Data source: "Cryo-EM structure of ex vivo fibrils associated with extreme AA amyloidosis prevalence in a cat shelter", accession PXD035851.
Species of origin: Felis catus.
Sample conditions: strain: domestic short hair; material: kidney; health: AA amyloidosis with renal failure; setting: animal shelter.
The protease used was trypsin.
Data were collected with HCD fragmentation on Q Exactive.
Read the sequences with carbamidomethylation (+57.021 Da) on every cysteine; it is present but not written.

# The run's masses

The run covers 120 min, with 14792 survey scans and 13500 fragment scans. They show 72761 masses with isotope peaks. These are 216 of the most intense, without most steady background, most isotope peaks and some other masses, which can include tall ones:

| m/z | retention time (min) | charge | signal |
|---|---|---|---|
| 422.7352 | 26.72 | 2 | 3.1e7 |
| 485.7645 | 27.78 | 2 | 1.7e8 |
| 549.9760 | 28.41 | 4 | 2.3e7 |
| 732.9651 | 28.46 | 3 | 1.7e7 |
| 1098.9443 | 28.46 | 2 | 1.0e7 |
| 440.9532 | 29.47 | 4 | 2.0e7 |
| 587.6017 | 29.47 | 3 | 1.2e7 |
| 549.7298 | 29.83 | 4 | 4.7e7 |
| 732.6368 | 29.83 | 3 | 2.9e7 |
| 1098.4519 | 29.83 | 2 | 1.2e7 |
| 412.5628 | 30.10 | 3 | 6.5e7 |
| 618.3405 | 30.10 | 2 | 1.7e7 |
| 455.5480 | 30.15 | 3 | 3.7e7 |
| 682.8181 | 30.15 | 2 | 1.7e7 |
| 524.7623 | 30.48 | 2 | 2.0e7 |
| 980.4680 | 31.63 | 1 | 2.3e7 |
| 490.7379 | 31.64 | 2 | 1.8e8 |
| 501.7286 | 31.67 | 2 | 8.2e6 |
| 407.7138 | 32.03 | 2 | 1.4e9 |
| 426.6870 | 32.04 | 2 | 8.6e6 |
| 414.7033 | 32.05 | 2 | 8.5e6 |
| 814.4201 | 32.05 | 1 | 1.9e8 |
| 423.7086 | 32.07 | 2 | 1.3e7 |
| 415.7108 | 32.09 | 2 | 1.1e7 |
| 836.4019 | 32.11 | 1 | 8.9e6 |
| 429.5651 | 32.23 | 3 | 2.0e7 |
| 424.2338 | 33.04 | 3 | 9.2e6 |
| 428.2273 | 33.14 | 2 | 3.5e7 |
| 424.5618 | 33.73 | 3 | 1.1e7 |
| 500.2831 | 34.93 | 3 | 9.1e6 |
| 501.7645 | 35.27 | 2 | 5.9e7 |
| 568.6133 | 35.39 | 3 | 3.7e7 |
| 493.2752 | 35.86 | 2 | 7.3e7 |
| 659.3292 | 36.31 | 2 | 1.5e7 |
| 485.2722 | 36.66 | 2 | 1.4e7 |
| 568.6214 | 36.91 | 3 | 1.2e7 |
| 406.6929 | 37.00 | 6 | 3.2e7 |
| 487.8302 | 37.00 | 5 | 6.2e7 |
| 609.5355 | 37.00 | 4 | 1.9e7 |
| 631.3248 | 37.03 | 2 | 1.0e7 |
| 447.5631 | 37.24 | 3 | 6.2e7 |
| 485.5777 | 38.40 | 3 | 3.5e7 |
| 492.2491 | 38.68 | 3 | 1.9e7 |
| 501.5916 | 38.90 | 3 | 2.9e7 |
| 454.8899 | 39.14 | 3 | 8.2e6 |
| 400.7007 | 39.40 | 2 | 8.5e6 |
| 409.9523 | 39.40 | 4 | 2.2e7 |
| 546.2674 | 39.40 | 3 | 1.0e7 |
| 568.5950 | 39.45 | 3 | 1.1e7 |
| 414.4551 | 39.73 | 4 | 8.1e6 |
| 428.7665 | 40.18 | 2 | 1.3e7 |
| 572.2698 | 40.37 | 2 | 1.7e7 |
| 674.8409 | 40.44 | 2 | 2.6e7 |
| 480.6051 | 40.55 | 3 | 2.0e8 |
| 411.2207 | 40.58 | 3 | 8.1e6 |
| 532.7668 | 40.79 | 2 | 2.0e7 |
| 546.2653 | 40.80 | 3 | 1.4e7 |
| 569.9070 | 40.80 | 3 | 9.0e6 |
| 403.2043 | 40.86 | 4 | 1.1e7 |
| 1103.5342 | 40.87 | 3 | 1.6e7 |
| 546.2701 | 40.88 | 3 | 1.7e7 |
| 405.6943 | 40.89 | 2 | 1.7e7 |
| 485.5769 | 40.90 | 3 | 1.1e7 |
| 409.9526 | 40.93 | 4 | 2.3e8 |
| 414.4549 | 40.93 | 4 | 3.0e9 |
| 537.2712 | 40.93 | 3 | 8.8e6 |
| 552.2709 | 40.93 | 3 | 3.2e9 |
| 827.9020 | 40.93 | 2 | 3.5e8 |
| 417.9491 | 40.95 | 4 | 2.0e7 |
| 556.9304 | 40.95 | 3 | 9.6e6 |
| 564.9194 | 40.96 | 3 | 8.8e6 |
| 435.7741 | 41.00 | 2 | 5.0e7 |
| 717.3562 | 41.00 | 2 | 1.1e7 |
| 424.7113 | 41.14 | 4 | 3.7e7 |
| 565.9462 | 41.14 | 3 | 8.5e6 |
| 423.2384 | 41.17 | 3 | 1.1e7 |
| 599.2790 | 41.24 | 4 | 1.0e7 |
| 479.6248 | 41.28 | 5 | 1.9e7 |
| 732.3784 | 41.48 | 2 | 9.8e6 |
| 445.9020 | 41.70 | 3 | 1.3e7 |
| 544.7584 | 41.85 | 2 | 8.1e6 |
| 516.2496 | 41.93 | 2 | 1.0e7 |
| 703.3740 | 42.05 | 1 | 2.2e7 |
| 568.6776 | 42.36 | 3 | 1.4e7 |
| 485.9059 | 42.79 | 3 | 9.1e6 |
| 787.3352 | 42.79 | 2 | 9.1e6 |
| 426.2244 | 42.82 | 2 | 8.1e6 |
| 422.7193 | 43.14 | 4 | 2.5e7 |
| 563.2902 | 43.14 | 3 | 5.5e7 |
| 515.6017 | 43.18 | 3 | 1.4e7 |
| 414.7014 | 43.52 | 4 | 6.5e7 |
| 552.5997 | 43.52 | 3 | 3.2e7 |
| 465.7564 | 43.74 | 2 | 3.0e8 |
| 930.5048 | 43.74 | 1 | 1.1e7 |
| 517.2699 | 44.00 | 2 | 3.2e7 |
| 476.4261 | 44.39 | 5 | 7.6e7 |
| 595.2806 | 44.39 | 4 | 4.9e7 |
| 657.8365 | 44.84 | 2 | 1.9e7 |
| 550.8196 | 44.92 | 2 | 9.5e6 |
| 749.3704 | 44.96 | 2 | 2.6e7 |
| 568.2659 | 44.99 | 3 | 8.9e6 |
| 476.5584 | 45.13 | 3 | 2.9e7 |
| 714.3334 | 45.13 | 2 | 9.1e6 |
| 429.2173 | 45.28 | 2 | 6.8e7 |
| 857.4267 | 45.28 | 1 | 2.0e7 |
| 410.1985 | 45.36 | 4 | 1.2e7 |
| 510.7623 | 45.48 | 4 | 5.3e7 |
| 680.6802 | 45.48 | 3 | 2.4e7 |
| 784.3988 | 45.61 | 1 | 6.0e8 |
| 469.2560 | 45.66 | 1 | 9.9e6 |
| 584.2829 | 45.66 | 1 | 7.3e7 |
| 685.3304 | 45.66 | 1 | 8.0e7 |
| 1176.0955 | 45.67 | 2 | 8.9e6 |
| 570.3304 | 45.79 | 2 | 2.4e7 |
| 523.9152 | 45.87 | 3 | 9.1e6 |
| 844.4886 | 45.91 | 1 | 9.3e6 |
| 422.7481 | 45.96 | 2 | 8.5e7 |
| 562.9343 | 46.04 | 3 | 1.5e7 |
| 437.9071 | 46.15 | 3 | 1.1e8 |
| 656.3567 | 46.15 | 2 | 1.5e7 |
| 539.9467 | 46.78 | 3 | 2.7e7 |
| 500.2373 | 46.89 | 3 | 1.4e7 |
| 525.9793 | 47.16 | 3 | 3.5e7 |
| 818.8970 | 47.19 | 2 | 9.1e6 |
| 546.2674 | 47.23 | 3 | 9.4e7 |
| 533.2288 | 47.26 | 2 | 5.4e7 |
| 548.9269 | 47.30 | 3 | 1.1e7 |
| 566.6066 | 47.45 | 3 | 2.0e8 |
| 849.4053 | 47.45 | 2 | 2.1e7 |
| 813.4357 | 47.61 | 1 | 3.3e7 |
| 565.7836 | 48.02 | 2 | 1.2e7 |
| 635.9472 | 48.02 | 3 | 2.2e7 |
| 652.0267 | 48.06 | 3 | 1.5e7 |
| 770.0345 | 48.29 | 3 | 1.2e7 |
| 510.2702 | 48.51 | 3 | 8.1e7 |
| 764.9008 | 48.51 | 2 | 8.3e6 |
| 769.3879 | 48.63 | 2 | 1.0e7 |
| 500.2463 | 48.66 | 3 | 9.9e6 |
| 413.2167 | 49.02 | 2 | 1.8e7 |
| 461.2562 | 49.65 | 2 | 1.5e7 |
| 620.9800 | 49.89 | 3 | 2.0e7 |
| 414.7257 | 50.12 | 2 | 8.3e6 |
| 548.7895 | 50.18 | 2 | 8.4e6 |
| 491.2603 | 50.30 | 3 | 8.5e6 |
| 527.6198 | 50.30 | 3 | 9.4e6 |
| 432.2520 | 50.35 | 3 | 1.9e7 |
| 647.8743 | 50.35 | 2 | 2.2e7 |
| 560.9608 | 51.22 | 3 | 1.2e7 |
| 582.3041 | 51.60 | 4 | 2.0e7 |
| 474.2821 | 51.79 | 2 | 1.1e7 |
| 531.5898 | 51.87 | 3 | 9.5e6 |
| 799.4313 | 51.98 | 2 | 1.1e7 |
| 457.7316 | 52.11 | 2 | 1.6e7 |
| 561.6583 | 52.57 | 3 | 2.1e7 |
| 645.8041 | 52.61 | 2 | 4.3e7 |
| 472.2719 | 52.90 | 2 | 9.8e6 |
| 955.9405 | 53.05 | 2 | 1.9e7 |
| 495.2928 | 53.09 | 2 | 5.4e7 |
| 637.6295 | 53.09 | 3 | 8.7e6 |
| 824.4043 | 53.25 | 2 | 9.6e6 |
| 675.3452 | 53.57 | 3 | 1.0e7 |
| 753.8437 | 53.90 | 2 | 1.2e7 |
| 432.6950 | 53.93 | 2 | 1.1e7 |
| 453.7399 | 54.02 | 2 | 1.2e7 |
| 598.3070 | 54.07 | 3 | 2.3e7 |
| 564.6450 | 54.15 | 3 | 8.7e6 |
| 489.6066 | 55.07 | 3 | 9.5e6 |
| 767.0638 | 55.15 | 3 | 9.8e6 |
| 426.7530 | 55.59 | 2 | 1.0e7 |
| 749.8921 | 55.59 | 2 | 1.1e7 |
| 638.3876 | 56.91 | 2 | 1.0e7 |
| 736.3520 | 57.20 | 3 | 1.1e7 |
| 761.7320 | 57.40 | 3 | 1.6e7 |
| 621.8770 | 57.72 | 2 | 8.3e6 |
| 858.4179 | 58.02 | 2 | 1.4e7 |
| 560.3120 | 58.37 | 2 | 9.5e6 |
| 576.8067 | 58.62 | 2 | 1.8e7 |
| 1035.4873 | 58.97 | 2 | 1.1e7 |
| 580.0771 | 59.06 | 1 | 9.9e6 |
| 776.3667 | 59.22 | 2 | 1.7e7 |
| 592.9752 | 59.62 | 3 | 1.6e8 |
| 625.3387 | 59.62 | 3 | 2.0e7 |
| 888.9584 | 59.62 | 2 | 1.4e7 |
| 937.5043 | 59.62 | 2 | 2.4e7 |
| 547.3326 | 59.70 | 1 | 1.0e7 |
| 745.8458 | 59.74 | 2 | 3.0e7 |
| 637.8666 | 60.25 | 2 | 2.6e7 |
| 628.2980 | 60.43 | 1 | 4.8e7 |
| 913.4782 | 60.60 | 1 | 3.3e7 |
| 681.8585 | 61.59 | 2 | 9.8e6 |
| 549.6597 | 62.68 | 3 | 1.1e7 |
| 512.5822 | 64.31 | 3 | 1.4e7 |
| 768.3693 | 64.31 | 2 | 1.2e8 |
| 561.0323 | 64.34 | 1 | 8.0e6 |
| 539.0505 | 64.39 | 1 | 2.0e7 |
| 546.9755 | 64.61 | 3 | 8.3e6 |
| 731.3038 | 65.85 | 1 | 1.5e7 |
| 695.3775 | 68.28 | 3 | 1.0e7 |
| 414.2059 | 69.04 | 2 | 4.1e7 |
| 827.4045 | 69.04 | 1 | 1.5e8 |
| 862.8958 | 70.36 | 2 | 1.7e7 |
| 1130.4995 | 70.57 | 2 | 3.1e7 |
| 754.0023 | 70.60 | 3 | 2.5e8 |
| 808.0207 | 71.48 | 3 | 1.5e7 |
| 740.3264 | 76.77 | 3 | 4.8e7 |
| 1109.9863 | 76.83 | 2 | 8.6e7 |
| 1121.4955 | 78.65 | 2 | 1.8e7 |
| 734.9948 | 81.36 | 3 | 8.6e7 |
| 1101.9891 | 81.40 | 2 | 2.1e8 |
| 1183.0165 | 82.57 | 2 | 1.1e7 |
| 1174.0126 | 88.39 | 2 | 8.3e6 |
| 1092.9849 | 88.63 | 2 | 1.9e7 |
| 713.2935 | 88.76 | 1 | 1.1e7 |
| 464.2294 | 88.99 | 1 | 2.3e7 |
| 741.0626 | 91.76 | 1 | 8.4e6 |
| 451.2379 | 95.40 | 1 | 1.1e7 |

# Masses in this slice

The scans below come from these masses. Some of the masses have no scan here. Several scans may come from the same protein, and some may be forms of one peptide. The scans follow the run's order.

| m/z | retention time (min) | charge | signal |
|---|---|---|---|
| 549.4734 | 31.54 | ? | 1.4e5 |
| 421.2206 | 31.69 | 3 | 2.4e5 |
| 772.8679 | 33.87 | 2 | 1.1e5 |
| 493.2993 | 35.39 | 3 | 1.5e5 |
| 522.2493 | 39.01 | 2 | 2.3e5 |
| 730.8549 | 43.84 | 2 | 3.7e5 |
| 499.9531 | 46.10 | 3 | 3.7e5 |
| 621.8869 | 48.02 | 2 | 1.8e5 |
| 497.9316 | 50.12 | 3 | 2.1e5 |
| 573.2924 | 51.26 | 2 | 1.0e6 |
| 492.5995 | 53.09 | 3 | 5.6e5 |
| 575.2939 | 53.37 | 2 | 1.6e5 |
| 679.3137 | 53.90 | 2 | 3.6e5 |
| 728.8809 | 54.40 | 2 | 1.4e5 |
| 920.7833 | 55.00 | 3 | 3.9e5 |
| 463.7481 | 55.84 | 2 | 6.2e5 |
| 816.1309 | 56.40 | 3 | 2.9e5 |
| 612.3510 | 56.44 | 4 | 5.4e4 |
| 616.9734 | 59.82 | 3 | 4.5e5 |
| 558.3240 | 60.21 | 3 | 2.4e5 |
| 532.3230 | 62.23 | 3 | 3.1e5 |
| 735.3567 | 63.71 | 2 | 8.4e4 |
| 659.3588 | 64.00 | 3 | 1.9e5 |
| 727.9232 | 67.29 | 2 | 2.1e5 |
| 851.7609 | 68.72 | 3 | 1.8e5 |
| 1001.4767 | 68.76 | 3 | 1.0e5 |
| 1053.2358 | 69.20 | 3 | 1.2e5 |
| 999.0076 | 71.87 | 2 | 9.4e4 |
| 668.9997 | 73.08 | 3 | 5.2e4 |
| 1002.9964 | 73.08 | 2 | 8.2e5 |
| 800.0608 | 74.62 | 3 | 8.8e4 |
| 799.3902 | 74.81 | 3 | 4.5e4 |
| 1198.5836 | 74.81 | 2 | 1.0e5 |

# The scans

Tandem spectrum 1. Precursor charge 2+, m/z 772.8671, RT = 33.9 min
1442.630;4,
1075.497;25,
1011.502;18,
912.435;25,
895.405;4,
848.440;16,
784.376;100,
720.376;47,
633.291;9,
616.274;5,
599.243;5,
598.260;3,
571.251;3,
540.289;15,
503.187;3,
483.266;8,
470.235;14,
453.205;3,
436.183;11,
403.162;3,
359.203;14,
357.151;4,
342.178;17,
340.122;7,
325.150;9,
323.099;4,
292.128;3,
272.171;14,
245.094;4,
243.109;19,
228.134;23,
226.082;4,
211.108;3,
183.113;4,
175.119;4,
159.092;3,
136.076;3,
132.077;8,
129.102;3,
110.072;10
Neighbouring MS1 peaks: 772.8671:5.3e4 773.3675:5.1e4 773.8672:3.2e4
Sequence: LNNQYQPM(+15.99)GPNPR
Assignment confidence: high, 99%
Source protein: Myeloperoxidase (MPO, A0ABI7ZAM4)
Marked peaks:
136.076,Imm-Y
175.119,y1
211.108,b2-NH3
228.134,b2
243.109,int(NQ)
245.094,int(PM(+15.99))
272.171,y2
292.128,int(QY)
325.150,b3-NH3
342.178,b3
357.151,int(NNQ)
453.205,b4-NH3
470.235,b4
483.266,y4
540.289,y5
616.274,b5-NH3
720.376,y7-CH4SO
784.376,y7
848.440,y8-CH4SO
895.405,y8-NH3
912.435,y8
1011.502,y9-CH4SO
1075.497,y9

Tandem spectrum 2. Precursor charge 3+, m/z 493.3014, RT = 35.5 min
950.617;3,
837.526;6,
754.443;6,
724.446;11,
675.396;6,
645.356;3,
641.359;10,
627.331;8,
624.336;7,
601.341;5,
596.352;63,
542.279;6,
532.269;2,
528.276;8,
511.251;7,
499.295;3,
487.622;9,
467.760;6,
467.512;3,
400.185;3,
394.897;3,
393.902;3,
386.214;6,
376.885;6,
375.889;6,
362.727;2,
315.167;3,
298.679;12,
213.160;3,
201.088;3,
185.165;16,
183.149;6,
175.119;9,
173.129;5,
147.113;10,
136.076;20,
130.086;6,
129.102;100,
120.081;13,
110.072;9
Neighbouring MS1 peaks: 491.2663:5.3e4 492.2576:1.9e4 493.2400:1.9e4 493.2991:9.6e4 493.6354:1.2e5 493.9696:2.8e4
Sequence: KGENVLIKPINPR
Assignment confidence: high, 99%
Source protein: Vitamin K-dependent protein S (PROS1, A0ABI7XN73)
Marked peaks:
175.119,y1
185.165,int(VL-CO)
213.160,int(VL)
298.679,y5 2+
315.167,b3
362.727,y6 2+
386.214,y3
400.185,int(GENV)
487.622,parent-NH3 3+
499.295,y4
511.251,b5-NH3
528.276,b5
596.352,y5
624.336,b6-NH3
641.359,b6
675.396,y12 2+
724.446,y6
754.443,b7
837.526,y7
950.617,y8

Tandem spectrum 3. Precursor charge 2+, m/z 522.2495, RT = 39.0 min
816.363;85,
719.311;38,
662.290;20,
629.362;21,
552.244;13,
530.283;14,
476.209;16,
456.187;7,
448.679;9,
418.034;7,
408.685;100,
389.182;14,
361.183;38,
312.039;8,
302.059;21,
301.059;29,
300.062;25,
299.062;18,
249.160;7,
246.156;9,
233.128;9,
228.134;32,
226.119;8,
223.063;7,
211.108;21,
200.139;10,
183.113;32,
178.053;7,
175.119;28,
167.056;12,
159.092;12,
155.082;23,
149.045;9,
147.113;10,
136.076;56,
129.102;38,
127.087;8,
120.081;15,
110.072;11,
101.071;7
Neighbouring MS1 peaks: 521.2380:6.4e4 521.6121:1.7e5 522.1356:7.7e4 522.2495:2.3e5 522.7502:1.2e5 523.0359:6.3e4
Sequence: LNPGWDGER
Assignment confidence: high, 99%
Source protein: Myeloperoxidase (MPO, A0ABI7ZAM4)
Marked peaks:
127.087,int(PG-CO)
155.082,int(PG)
159.092,Imm-W
175.119,y1
200.139,a2
211.108,b2-NH3
228.134,b2
361.183,y3
408.685,y7 2+
456.187,int(PGWD)
476.209,y4
662.290,y5
719.311,y6
816.363,y7

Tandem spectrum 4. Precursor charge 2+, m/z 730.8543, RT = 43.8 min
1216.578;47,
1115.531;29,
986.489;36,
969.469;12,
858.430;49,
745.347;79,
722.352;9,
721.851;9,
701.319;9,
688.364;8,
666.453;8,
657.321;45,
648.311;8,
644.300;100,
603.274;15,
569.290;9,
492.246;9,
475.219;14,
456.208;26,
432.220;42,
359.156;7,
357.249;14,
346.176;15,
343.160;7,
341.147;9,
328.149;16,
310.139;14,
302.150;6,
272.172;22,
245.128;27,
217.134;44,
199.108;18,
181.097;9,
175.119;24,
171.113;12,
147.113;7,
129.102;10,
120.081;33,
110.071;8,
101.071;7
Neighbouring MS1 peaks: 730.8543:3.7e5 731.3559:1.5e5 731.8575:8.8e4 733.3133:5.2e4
Sequence: FPTEQLTPDQER
Assignment confidence: high, 99%
Source protein: Myeloperoxidase (MPO, A0ABI7ZAM4)
Marked peaks:
101.071,Imm-Q
120.081,Imm-F
171.113,int(PT-CO)
175.119,y1
181.097,int(PT-H2O)
199.108,int(PT)
217.134,a2
245.128,b2
310.139,int(PTE-H2O)
328.149,int(PTE)
341.147,int(PDQ)
346.176,b3
359.156,int(TEQ)
432.220,y3
456.208,int(PTEQ)
475.219,b4
569.290,int(PTEQL)
603.274,b5
644.300,y5
648.311,y11-H2O 2+
657.321,y11 2+
721.851,parent-H2O 2+
722.352,parent-H2O 2+ isotope
745.347,y6
858.430,y7
969.469,y8-NH3
986.489,y8
1115.531,y9
1216.578,y10

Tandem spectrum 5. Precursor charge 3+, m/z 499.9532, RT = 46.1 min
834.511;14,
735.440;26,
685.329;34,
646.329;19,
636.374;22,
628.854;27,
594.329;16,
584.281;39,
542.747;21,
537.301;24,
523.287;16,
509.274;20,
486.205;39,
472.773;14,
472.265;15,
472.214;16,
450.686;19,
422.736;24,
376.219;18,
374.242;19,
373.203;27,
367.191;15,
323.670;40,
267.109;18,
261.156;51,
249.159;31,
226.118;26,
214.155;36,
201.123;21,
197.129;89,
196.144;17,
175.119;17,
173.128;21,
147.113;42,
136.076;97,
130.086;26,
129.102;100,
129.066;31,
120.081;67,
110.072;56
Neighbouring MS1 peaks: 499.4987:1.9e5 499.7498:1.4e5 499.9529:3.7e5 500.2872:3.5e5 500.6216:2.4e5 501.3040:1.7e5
Sequence: QIGVEHVVVYINK
Assignment confidence: high, 99%
Source protein: Elongation factor Tu (TUFM, A0ABI7Z494)
Marked peaks:
110.072,Imm-H
129.102,y1-H2O
130.086,y1-NH3
136.076,Imm-Y
147.113,y1
214.155,a2
261.156,y2
267.109,int(EH)
323.670,b6-H2O 2+
373.203,b7-H2O 2+
374.242,y3
422.736,b8-H2O 2+
509.274,b5-H2O
537.301,y4
628.854,y11 2+
636.374,y5
646.329,b6-H2O
735.440,y6
834.511,y7

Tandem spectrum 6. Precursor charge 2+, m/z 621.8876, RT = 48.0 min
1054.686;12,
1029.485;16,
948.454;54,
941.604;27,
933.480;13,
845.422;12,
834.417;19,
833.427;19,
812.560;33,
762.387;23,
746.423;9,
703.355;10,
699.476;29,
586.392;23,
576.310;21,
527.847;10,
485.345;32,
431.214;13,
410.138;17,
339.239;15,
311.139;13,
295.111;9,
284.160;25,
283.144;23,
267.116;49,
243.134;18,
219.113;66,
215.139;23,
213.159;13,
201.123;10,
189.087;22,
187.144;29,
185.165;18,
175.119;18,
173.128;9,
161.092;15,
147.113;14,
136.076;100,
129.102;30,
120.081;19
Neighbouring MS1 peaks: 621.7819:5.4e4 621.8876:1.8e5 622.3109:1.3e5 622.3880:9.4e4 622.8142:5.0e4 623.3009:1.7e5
Sequence: TSLELLTPLKK
Assignment confidence: high, 99%
Source protein: Vitamin K-dependent protein S (PROS1, A0ABI7XN73)
Marked peaks:
129.102,y1-H2O
147.113,y1
161.092,a2
189.087,b2
284.160,b3-H2O
339.239,int(PLK)
431.214,b4
485.345,y4
527.847,y9 2+
586.392,y5
699.476,y6
812.560,y7
941.604,y8
1054.686,y9

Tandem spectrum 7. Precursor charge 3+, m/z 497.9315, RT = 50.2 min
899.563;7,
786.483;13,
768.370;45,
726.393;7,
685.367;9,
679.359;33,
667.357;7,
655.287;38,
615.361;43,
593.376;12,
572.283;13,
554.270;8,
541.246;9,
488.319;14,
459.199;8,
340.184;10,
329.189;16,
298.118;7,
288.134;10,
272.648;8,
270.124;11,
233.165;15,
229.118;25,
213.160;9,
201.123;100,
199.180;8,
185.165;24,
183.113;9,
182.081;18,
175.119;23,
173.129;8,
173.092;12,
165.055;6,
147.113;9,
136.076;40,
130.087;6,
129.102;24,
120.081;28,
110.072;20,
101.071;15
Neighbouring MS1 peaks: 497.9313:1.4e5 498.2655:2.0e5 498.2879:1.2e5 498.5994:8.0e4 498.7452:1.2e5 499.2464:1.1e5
Sequence: YGHTLIQPFM(+15.99)IR
Assignment confidence: fairly high, 90%
Source protein: Myeloperoxidase (MPO, A0ABI7ZAM4)
Marked peaks:
101.071,Imm-Q
110.072,Imm-H
120.081,Imm-F
136.076,Imm-Y
175.119,y1
340.184,y5 2+
459.199,b4
554.270,b5-H2O
572.283,b5
615.361,y5-CH4SO
667.357,b6-H2O
679.359,y5
685.367,b6

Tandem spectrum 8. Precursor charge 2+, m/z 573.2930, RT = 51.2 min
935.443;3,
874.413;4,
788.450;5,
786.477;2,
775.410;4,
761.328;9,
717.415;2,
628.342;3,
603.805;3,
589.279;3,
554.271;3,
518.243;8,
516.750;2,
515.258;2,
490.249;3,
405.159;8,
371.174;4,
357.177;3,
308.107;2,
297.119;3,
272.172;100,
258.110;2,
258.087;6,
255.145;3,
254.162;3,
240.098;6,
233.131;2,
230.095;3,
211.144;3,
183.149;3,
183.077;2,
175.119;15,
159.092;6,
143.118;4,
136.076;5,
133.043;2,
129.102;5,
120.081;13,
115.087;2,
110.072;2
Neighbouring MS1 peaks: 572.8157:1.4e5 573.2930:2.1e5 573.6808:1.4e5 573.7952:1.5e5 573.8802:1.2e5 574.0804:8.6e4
Sequence: IPCFLAGDPR
Assignment confidence: high, 99%
Source protein: Myeloperoxidase (MPO, A0ABI7ZAM4)
Marked peaks:
120.081,Imm-F
133.043,Imm-C(cam)
175.119,y1
183.149,a2
211.144,b2
254.162,y2-H2O
255.145,y2-NH3
272.172,y2
308.107,int(CF)
357.177,int(LAGD)
371.174,b3
405.159,int(PCF)
490.249,a4
515.258,y5
516.750,y9 2+
518.243,b4
589.279,int(PCFLA)
628.342,y6
775.410,y7
874.413,b8
935.443,y8

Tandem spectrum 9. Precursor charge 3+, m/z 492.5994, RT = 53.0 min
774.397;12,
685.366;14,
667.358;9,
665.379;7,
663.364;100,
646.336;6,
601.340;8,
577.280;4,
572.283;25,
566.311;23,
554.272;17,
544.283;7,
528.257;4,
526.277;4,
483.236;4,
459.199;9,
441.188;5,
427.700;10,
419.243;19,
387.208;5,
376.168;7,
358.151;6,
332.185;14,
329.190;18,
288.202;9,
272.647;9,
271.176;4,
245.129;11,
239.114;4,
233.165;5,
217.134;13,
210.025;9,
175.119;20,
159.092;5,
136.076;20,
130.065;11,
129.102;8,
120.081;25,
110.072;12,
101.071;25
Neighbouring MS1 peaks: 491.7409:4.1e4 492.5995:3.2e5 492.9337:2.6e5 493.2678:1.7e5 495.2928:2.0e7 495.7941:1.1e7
Relative to scan 7, the neutral mass is about 16.00 Da lighter. Shared peaks include scan 7's b4, b5, b6 and y1. Shifted by that mass, divided by the ion's charge: scan 7's y5 to 663.364, y5 2+ to 332.185.
Sequence: YGHTLIQPFMIR
Assignment confidence: high, 99%
Source protein: Myeloperoxidase (MPO, A0ABI7ZAM4)
Marked peaks:
101.071,Imm-Q
110.072,Imm-H
120.081,Imm-F
136.076,Imm-Y
175.119,y1
217.134,int(PF-CO)
239.114,int(HT)
245.129,int(PF)
271.176,y2-NH3
288.202,y2
332.185,y5 2+
358.151,b3
376.168,int(PFM)
419.243,y3
441.188,b4-H2O
459.199,b4
554.272,b5-H2O
566.311,y4
572.283,b5
646.336,y5-NH3
663.364,y5
667.358,b6-H2O
685.366,b6
774.397,y6-NH3

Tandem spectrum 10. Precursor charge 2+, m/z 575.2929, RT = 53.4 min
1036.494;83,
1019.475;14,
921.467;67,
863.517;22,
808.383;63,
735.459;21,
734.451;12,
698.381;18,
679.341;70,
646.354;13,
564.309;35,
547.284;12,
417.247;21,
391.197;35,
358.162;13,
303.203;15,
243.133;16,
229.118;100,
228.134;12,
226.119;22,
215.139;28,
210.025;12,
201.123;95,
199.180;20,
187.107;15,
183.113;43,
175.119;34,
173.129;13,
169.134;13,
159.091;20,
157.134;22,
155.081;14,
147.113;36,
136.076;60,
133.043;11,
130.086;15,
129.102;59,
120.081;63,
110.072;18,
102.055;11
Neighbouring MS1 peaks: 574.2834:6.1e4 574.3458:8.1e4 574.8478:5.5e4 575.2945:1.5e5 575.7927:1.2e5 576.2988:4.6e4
Sequence: IDLEDFNGVK
Assignment confidence: high, 99%
Source protein: Fibrinogen C-terminal domain-containing protein (FGL2, A0ABI7ZCD3)
Marked peaks:
102.055,Imm-E
120.081,Imm-F
129.102,y1-H2O
130.086,y1-NH3
147.113,y1
201.123,a2
215.139,int(LE-CO)
229.118,b2
243.133,int(LE)
303.203,y3
358.162,int(DLE)
417.247,y4
547.284,y5-NH3
564.309,y5
679.341,y6
808.383,y7
921.467,y8
1019.475,y9-NH3
1036.494,y9

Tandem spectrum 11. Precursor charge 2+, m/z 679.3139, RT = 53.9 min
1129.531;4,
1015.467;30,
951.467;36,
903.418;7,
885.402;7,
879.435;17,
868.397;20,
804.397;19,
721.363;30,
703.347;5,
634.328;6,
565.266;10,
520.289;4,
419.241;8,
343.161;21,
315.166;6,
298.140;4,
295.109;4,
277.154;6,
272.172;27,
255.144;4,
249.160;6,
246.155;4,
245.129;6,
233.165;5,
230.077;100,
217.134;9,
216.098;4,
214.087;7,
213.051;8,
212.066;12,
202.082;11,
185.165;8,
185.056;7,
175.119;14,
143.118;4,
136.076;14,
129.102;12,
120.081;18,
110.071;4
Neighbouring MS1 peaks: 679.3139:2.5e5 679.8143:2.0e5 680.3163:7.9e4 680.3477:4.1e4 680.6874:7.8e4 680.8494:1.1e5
Sequence: DNIFM(+15.99)SNTFPR
Assignment confidence: high, 99%
Source protein: Myeloperoxidase (MPO, A0ABI7ZAM4)
Marked peaks:
120.081,Imm-F
175.119,y1
202.082,a2
212.066,b2-H2O
213.051,b2-NH3
216.098,int(NT)
217.134,int(FP-CO)
230.077,b2
245.129,int(FP)
255.144,y2-NH3
272.172,y2
295.109,int(FM(+15.99))
315.166,a3
343.161,b3
419.241,y3
520.289,y4
634.328,y5
703.347,y6-H2O
721.363,y6
804.397,y7-CH4SO
868.397,y7
951.467,y8-CH4SO
1015.467,y8

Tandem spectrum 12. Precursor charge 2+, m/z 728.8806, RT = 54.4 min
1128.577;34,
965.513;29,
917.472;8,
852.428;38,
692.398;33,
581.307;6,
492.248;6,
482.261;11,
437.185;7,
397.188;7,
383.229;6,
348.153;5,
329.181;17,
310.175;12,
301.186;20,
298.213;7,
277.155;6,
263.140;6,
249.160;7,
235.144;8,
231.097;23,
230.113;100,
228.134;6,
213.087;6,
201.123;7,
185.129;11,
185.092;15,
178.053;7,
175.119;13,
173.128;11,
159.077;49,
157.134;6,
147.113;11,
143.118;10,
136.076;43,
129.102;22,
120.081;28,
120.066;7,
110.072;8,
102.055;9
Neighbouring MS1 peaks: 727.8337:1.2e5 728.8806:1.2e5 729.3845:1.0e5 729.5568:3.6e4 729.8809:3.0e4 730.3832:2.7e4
Sequence: TGAVYLCPLTAYK
Assignment confidence: high, 99%
Source protein: Integrin subunit alpha 3 (ITGA3, A0ABI7Z194)
Marked peaks:
129.102,y1-H2O
136.076,Imm-Y
147.113,y1
159.077,b2
228.134,int(GAV)
230.113,b3
235.144,int(VY-CO)
249.160,int(YL-CO)
263.140,int(VY)
277.155,int(YL)
301.186,a4
310.175,y2
329.181,b4
383.229,int(PLTA)
437.185,int(YLC)
482.261,y4
492.248,b5
692.398,y6
852.428,y7
965.513,y8
1128.577,y9

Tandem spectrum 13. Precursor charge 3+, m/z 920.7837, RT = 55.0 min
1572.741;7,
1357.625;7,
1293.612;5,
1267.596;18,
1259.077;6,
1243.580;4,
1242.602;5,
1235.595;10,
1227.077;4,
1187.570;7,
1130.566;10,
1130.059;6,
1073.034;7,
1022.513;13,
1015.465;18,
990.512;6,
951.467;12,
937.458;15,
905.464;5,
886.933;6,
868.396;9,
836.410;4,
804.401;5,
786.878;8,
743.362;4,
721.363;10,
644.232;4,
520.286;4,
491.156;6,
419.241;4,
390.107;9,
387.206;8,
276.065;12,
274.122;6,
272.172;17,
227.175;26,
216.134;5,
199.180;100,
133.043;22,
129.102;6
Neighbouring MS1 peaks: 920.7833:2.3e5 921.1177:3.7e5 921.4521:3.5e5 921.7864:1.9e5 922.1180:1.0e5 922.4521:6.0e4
Against scan 11, this peptide measures about 1402.72 Da heavier. The peaks in common include that scan's y2, y3, y4, y6, y7 and y8.
Sequence: IICDNTGITTVSKDNIFM(+15.99)SNTFPR
Assignment confidence: high, 99%
Source protein: Myeloperoxidase (MPO, A0ABI7ZAM4)
Marked peaks:
133.043,Imm-C(cam)
199.180,a2
216.134,int(SK)
227.175,b2
272.172,y2
274.122,int(IC)
276.065,int(CD)
387.206,b3
390.107,int(CDN)
419.241,y3
491.156,int(CDNT)
520.286,y4
721.363,y6
743.362,y12 2+
786.878,y13 2+
804.401,y7-CH4SO
836.410,y14 2+
868.396,y7
886.933,y15 2+
905.464,y16-CH4SO 2+
937.458,y16 2+
951.467,y8-CH4SO
990.512,y18-CH4SO 2+
1015.465,y8
1022.513,y18 2+
1073.034,y19 2+
1130.059,y20 2+
1130.566,y20 2+ isotope
1187.570,y21 2+
1235.595,y22-CH4SO 2+
1242.602,y10
1259.077,y22-NH3 2+
1267.596,y22 2+
1293.612,b23 2+
1357.625,y11
1572.741,y13

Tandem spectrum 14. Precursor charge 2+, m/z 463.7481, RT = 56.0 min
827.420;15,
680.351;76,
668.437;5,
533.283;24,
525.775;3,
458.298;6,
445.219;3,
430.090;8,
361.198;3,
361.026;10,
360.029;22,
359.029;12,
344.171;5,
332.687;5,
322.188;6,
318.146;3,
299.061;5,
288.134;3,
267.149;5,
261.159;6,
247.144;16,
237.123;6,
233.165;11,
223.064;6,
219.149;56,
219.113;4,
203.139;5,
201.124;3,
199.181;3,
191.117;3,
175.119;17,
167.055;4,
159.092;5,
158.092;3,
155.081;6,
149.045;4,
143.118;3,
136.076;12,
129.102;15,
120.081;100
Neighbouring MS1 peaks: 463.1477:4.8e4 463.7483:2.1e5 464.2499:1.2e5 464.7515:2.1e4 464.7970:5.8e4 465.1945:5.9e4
Sequence: VFFATWR
Assignment confidence: high, 99%
Source protein: Myeloperoxidase (MPO, A0ABI7ZAM4)
Marked peaks:
120.081,Imm-F
158.092,y1-NH3
159.092,Imm-W
175.119,y1
191.117,int(FA-CO)
219.113,int(FA)
219.149,a2
247.144,b2
288.134,int(TW)
344.171,y2-NH3
361.198,y2
445.219,y3-NH3
533.283,y4
680.351,y5
827.420,y6

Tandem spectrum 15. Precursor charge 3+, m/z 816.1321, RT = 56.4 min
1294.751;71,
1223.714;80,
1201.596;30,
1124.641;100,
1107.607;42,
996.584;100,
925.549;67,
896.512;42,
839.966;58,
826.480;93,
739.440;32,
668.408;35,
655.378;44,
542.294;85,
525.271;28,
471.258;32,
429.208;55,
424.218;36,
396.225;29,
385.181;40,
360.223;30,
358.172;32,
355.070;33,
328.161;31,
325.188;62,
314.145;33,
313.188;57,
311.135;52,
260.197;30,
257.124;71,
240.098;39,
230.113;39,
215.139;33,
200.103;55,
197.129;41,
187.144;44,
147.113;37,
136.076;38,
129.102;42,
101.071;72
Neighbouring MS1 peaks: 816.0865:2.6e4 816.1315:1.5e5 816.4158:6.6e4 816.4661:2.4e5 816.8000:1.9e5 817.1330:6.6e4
Sequence: ITQQAIIAQNAAVQAVSAHASILK
Assignment confidence: high, 99%
Source protein: MICOS complex subunit MIC60 (IMMT, A0ABI7VZU1)
Marked peaks:
101.071,Imm-Q
129.102,y1-H2O
147.113,y1
187.144,y3 2+
197.129,b2-H2O
200.103,int(QA)
215.139,b2
230.113,int(TQ)
257.124,int(QQ)
260.197,y2
313.188,int(QAI)
314.145,int(AQN)
325.188,b3-H2O
328.161,int(QQA)
358.172,int(TQQ)
385.181,int(AQNA)
429.208,int(TQQA)
471.258,b4
525.271,b5-NH3
542.294,b5
655.378,b6
668.408,y6
739.440,y7
826.480,y8
839.966,y17 2+
896.512,y18 2+
925.549,y9
996.584,y10
1107.607,y11-NH3
1124.641,y11
1223.714,y12
1294.751,y13

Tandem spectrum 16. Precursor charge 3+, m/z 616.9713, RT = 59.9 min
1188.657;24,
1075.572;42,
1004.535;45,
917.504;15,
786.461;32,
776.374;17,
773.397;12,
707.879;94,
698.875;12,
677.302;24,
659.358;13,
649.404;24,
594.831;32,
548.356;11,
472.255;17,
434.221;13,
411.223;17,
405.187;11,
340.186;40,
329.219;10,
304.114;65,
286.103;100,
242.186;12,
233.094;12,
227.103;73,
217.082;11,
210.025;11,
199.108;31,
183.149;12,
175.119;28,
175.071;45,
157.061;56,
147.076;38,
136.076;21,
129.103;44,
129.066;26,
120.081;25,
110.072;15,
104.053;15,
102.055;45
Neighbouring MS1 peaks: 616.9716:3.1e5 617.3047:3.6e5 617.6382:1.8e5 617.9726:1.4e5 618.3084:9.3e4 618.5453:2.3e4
Sequence: SSEMPELASMHTLFLR
Assignment confidence: high, 99%
Source protein: Myeloperoxidase (MPO, A0ABI7ZAM4)
Marked peaks:
102.055,Imm-E
104.053,Imm-M
110.072,Imm-H
120.081,Imm-F
147.076,a2
157.061,b2-H2O
175.071,b2
175.119,y1
199.108,int(PE-CO)
217.082,int(SE)
227.103,int(PE)
286.103,b3-H2O
304.114,b3
340.186,int(PEL)
411.223,int(PELA)
548.356,y4
594.831,y10 2+
649.404,y5
659.358,y11 2+
698.875,y12-H2O 2+
707.879,y12 2+
773.397,y13 2+
786.461,y6
917.504,y7
1004.535,y8
1075.572,y9
1188.657,y10

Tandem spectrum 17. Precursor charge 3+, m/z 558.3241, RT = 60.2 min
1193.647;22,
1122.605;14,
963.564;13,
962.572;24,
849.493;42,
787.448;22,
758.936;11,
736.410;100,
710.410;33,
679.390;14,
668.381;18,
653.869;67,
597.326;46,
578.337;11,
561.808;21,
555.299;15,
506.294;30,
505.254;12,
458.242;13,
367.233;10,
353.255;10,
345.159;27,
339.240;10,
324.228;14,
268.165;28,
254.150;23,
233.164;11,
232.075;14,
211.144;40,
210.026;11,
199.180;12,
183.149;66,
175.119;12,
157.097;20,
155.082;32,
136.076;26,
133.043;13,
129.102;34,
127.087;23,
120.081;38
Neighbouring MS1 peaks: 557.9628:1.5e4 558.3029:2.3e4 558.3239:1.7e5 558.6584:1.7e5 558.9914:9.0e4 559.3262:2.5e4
Sequence: VGPLLACLIGTQFRK
Assignment confidence: high, 99%
Source protein: Myeloperoxidase (MPO, A0ABI7ZAM4)
Marked peaks:
120.081,Imm-F
127.087,int(GP-CO)
129.102,a2
133.043,Imm-C(cam)
155.082,int(GP)
157.097,b2
183.149,int(PL-CO)
211.144,int(PL)
232.075,int(AC)
254.150,b3
268.165,int(GPL)
324.228,int(PLL)
339.240,a4
345.159,int(LAC)
367.233,b4
458.242,int(LLAC)
506.294,y13 3+
555.299,int(PLLAC)
561.808,y9 2+
578.337,y4
597.326,y10 2+
653.869,y11 2+
668.381,int(PLLACL)
679.390,y5
710.410,y12 2+
736.410,y6
758.936,y13 2+
787.448,y14 2+
849.493,y7
962.572,y8
1122.605,y9
1193.647,y10

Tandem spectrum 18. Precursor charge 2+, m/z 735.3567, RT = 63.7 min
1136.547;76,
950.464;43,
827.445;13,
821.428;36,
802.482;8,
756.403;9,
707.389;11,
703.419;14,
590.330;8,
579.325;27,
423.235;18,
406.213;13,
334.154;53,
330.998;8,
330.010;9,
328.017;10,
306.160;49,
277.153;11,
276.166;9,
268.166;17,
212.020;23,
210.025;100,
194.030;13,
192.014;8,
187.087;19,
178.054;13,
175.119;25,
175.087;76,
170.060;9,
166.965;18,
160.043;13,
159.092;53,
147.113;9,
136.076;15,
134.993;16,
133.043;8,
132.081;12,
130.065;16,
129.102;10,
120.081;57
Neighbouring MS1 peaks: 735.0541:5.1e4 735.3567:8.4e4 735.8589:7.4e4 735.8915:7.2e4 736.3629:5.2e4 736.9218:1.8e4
Sequence: FWWENQGVFTR
Assignment confidence: fairly high, 90%
Source protein: Myeloperoxidase (MPO, A0ABI7ZAM4)
Marked peaks:
120.081,Imm-F
159.092,Imm-W
175.119,y1
276.166,y2
306.160,a2
334.154,b2
406.213,y3-NH3
423.235,y3
579.325,y5
707.389,y6
821.428,y7
950.464,y8
1136.547,y9

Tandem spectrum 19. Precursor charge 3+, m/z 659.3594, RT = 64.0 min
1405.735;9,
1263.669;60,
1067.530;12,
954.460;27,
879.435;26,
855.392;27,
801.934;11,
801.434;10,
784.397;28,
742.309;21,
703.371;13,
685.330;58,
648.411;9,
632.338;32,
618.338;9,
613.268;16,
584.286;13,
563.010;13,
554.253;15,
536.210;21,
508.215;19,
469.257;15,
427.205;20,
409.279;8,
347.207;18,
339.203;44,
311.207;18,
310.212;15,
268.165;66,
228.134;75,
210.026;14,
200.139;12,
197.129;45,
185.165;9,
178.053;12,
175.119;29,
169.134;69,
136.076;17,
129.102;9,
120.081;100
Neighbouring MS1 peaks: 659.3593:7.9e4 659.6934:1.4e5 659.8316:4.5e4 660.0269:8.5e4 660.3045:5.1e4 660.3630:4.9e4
Sequence: GGLFPVAAPVLVIEADHDR
Assignment confidence: high, 99%
Source protein: Deoxynucleoside kinase domain-containing protein (TK2, A0ABI7W428)
Marked peaks:
120.081,Imm-F
169.134,int(PV-CO)
175.119,y1
197.129,int(PV)
200.139,a3
228.134,b3
268.165,int(PVA)
310.212,int(PVL)
339.203,int(PVAA)
409.279,int(PVLV)
427.205,y3
613.268,y5
632.338,y11 2+
703.371,y13 2+
742.309,y6
801.434,y15 2+
801.934,y15 2+ isotope
855.392,y7
954.460,y8
1263.669,y11
1405.735,y13

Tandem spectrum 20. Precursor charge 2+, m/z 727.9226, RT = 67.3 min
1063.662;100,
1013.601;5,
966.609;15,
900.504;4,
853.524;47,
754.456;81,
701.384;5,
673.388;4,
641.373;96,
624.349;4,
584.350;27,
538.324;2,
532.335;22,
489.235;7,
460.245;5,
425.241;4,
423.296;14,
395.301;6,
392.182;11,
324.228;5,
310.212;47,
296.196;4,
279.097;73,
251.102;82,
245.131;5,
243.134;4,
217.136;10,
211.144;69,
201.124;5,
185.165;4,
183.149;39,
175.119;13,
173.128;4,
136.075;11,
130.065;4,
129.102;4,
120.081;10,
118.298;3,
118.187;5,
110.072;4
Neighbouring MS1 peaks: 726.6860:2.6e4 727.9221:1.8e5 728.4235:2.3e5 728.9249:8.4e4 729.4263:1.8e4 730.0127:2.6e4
Sequence: DYLPLVLGPQALR
Assignment confidence: high, 99%
Source protein: Myeloperoxidase (MPO, A0ABI7ZAM4)
Marked peaks:
136.075,Imm-Y
175.119,y1
183.149,int(LP-CO)
211.144,int(LP)
251.102,a2
279.097,b2
310.212,int(PLV)
324.228,int(LPL)
392.182,b3
423.296,int(LPLV)
489.235,b4
532.335,y10 2+
584.350,y5
624.349,y6-NH3
641.373,y6
673.388,a6
701.384,b6
754.456,y7
853.524,y8
966.609,y9
1063.662,y10

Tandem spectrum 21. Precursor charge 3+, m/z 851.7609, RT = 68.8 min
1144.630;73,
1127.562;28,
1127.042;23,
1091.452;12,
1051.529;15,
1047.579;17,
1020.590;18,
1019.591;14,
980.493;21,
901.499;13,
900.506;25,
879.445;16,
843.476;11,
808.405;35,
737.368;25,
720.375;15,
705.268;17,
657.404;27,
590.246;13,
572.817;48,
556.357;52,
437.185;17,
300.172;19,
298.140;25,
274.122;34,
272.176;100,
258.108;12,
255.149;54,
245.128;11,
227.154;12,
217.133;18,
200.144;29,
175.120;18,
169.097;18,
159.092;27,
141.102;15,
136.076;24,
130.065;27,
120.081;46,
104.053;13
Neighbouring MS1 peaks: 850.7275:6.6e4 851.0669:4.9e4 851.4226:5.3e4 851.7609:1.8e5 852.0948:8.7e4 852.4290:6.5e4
Sequence: WLPAEYEDGFSLPFGWTPGVKR at M+1
Assignment confidence: fairly high, 90%
Source protein: Myeloperoxidase (MPO, A0ABI7ZAM4)
Marked peaks:
120.081,Imm-F
136.076,Imm-Y
141.102,int(PA-CO)
159.092,Imm-W
169.097,int(PA)
175.120,y1
217.133,int(PF-CO)
245.128,int(PF)
272.176,a2
298.140,int(PAE)
300.172,b2
556.357,y5
572.817,y10 2+
590.246,int(PAEYE)
657.404,y6
705.268,int(PAEYED)
843.476,y7
900.506,y8
1047.579,y9
1127.042,y20 2+
1144.630,y10

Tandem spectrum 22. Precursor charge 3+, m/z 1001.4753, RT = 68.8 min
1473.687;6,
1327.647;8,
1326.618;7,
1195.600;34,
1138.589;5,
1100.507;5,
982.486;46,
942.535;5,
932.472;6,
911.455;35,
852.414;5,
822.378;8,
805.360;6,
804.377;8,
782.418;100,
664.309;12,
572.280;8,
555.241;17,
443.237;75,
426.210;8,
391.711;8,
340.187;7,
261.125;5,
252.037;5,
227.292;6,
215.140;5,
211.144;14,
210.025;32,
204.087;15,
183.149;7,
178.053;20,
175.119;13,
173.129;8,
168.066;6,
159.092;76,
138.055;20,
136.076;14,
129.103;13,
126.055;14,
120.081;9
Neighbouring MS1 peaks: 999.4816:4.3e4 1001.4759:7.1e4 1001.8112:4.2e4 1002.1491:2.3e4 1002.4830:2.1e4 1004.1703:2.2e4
Sequence: LMQQYGTPDN(+0.98)IDIWMGGVAEPLEPNGR
Assignment confidence: low, 45%
Alternative assignments: LMQQYGTPDNIDIWMGGVAEPLEPNGR at M+1 [low, 40%]
The extra dalton could be deamidation or an isotope peak.
Source protein: Myeloperoxidase (MPO, A0ABI7ZAM4)
Marked peaks (first sequence):
136.076,Imm-Y
159.092,Imm-W
175.119,y1
183.149,int(PL-CO)
211.144,int(PL)
340.187,int(EPL)
391.711,y7 2+
426.210,y4-NH3
443.237,y4
555.241,y5-NH3
572.280,y5
664.309,b5
782.418,y7
804.377,b7-H2O
805.360,b7-NH3
822.378,b7
911.455,y8
982.486,y9
1138.589,y11
1195.600,y12

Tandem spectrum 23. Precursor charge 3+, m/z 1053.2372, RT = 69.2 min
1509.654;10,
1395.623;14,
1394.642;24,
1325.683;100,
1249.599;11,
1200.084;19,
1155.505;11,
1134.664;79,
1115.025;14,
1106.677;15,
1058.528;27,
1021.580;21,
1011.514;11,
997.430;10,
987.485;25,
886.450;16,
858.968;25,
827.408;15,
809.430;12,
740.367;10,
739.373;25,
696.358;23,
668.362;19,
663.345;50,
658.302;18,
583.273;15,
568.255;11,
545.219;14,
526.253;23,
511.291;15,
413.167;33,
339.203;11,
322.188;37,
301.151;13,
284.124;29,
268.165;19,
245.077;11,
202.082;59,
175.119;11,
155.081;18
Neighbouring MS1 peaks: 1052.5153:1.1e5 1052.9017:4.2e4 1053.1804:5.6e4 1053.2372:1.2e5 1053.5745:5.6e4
Sequence: GLLREPQQVIPGEELGLPGLATFGYSLSGR at M+3
Assignment confidence: fairly high, 90%
Source protein: Integrin subunit alpha 3 (ITGA3, A0ABI7Z194)
Marked peaks:
155.081,int(PG)
175.119,y1
268.165,int(IPG)
284.124,int(PGE)
339.203,int(PGLA)
413.167,int(PGEE)
511.291,b9 2+
526.253,int(PGEEL)
583.273,int(PGEELG)
663.345,y13 2+
739.373,y7
858.968,b16 2+
886.450,y8
987.485,y9
1021.580,b9
1058.528,y10
1134.664,b10
1325.683,y13

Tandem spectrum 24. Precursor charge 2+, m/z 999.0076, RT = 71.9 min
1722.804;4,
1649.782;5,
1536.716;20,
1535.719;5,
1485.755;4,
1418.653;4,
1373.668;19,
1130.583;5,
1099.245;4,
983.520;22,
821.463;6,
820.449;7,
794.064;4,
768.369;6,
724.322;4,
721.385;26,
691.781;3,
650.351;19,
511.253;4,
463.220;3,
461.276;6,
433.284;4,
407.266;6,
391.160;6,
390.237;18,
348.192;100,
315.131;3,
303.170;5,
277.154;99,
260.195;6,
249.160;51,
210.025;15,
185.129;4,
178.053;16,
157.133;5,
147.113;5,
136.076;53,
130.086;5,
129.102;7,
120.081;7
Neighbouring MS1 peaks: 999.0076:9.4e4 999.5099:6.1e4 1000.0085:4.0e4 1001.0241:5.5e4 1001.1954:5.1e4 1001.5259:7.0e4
Sequence: LYALYDQFYVANEFLK
Assignment confidence: high, 99%
Source protein: Fibrinogen C-terminal domain-containing protein (FGL2, A0ABI7ZCD3)
Marked peaks:
120.081,Imm-F
129.102,y1-H2O
130.086,y1-NH3
136.076,Imm-Y
147.113,y1
157.133,int(AL-CO)
185.129,int(AL)
249.160,a2
260.195,y2
277.154,b2
315.131,int(ANE)
348.192,b3
390.237,y3-NH3
391.160,int(DQF)
407.266,y3
433.284,a4
461.276,b4
463.220,int(ALYD)
511.253,int(YALY)
650.351,y5
721.385,y6
820.449,y7
983.520,y8
1130.583,y9
1373.668,y11
1536.716,y12

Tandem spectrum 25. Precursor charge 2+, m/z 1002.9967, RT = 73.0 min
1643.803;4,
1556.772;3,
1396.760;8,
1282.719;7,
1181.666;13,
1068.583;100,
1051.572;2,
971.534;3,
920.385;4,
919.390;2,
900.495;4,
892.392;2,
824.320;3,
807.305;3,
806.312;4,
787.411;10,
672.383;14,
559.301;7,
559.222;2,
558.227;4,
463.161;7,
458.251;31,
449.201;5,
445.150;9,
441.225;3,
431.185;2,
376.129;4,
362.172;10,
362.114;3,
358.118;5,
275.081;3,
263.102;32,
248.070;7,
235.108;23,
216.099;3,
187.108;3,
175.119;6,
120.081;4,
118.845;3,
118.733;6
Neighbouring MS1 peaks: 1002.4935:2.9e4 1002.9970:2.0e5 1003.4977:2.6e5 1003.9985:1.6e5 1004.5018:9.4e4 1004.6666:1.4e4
Sequence: DFVSCNTLPALDLTPWR
Assignment confidence: high, 99%
Source protein: Myeloperoxidase (MPO, A0ABI7ZAM4)
Marked peaks:
120.081,Imm-F
175.119,y1
187.108,int(VS)
216.099,int(NT)
235.108,a2
248.070,int(SC)
263.102,b2
275.081,int(CN)
358.118,int(CNT-H2O)
362.114,int(SCN)
362.172,b3
376.129,int(CNT)
431.185,b4-H2O
441.225,y3-NH3
449.201,b4
458.251,y3
463.161,int(SCNT)
559.301,y4
672.383,y5
787.411,y6
806.312,b7-H2O
807.305,b7-NH3
824.320,b7
900.495,y7
919.390,b8-H2O
920.385,b8-NH3
971.534,y8
1051.572,y9-NH3
1068.583,y9
1181.666,y10
1282.719,y11
1396.760,y12
1556.772,y13
1643.803,y14

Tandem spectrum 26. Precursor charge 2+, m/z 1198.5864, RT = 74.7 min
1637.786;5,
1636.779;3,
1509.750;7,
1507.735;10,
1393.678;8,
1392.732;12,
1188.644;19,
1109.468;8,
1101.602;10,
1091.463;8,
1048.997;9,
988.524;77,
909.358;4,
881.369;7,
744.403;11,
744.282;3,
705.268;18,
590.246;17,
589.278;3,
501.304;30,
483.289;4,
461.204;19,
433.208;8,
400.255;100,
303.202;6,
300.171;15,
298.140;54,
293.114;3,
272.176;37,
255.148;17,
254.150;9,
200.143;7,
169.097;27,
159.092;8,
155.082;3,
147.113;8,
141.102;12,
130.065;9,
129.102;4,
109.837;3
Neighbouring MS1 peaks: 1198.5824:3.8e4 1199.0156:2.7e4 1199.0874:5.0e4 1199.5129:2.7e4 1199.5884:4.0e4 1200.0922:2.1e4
Sequence: WLPAEYEDGFSLPFGWTPGVK
Assignment confidence: high, 99%
Source protein: Myeloperoxidase (MPO, A0ABI7ZAM4)
Marked peaks:
129.102,y1-H2O
141.102,int(PA-CO)
147.113,y1
155.082,int(PG)
159.092,Imm-W
169.097,int(PA)
254.150,int(PGV)
272.176,a2
293.114,int(EY)
298.140,int(PAE)
300.171,b2
303.202,y3
400.255,y4
461.204,int(PAEY)
483.289,y5-H2O
501.304,y5
589.278,int(PFGWT)
590.246,int(PAEYE)
705.268,int(PAEYED)
744.403,y7
988.524,y9
1048.997,y19 2+
1101.602,y10
1188.644,y11
1392.732,y13

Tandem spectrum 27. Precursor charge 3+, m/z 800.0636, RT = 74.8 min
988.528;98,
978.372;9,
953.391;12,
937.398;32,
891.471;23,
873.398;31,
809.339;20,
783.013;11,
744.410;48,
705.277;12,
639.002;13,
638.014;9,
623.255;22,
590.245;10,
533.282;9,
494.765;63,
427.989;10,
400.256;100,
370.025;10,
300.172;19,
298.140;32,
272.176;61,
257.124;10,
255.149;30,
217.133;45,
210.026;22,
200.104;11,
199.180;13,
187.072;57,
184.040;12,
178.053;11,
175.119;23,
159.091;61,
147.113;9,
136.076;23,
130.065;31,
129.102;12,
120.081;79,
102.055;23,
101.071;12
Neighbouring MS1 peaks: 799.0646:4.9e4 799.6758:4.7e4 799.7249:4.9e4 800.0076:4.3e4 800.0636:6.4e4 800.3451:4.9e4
Sequence: WLPAEYEDGFSLPFGWTPGVK at M+2
Assignment confidence: fairly high, 90%
Source protein: Myeloperoxidase (MPO, A0ABI7ZAM4)
Marked peaks:
102.055,Imm-E
120.081,Imm-F
129.102,y1-H2O
136.076,Imm-Y
147.113,y1
159.091,Imm-W
272.176,a2
298.140,int(PAE)
300.172,b2
400.256,y4
494.765,y9 2+
590.245,int(PAEYE)
705.277,int(PAEYED)
744.410,y7
891.471,y8
988.528,y9

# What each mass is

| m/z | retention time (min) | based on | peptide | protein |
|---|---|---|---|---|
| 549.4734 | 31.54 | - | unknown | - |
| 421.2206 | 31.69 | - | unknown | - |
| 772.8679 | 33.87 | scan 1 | LNNQYQPM(+15.99)GPNPR | MPO |
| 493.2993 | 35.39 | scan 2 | KGENVLIKPINPR | PROS1 |
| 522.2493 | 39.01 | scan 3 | LNPGWDGER | MPO |
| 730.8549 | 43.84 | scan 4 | FPTEQLTPDQER | MPO |
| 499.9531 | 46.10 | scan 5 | QIGVEHVVVYINK | TUFM |
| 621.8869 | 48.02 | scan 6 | TSLELLTPLKK | PROS1 |
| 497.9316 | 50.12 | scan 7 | YGHTLIQPFM(+15.99)IR | MPO |
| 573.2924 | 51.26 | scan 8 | IPCFLAGDPR | MPO |
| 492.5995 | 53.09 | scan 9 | YGHTLIQPFMIR | MPO |
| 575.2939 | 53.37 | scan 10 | IDLEDFNGVK | FGL2 |
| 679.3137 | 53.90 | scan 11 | DNIFM(+15.99)SNTFPR | MPO |
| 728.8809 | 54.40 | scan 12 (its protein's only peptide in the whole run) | TGAVYLCPLTAYK | ITGA3 (rests on one peptide) |
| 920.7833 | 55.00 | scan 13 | IICDNTGITTVSKDNIFM(+15.99)SNTFPR | MPO |
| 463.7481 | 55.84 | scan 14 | VFFATWR | MPO |
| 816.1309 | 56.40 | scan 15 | ITQQAIIAQNAAVQAVSAHASILK | IMMT |
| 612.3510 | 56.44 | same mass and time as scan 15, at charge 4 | ITQQAIIAQNAAVQAVSAHASILK | IMMT |
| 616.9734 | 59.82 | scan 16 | SSEMPELASMHTLFLR | MPO |
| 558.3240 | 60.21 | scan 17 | VGPLLACLIGTQFRK | MPO |
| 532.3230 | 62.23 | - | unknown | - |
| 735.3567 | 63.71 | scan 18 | FWWENQGVFTR | MPO |
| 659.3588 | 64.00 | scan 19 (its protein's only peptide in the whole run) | GGLFPVAAPVLVIEADHDR | TK2 (rests on one peptide) |
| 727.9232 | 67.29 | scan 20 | DYLPLVLGPQALR | MPO |
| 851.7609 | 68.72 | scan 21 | WLPAEYEDGFSLPFGWTPGVKR at M+1 | MPO |
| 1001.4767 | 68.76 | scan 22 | LMQQYGTPDN(+0.98)IDIWMGGVAEPLEPNGR (uncertain) | MPO |
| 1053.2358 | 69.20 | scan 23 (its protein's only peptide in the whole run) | GLLREPQQVIPGEELGLPGLATFGYSLSGR at M+3 | ITGA3 (rests on one peptide) |
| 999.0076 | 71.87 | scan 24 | LYALYDQFYVANEFLK | FGL2 |
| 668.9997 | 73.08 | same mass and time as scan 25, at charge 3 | DFVSCNTLPALDLTPWR | MPO |
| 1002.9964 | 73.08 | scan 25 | DFVSCNTLPALDLTPWR | MPO |
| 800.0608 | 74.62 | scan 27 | WLPAEYEDGFSLPFGWTPGVK at M+2 | MPO |
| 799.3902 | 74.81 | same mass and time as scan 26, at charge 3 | WLPAEYEDGFSLPFGWTPGVK | MPO |
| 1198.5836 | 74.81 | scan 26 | WLPAEYEDGFSLPFGWTPGVK | MPO |

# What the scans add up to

- Scans 1, 3, 4, 7, 8, 9, 11, 13, 14, 16, 17, 18, 20, 21, 22, 25, 26 and 27: 16 peptides of Myeloperoxidase (MPO, A0ABI7ZAM4). These scans cover residues 173-194, 212-223, 371-396, 408-416, 436-448, 475-499, 505-511, 605-646, 653-663 and 677-717 of its 720 residues.
- Scans 2 and 6: 2 peptides of Vitamin K-dependent protein S (PROS1, A0ABI7XN73). These scans cover residues 475-487 and 623-633 of its 717 residues.
- Scans 10 and 24: 2 peptides of Fibrinogen C-terminal domain-containing protein (FGL2, A0ABI7ZCD3). These scans cover residues 303-328 of its 440 residues.
- Scans 12 and 23: 2 peptides of Integrin subunit alpha 3 (ITGA3, A0ABI7Z194). These scans cover residues 123-135 and 443-472 of its 1086 residues.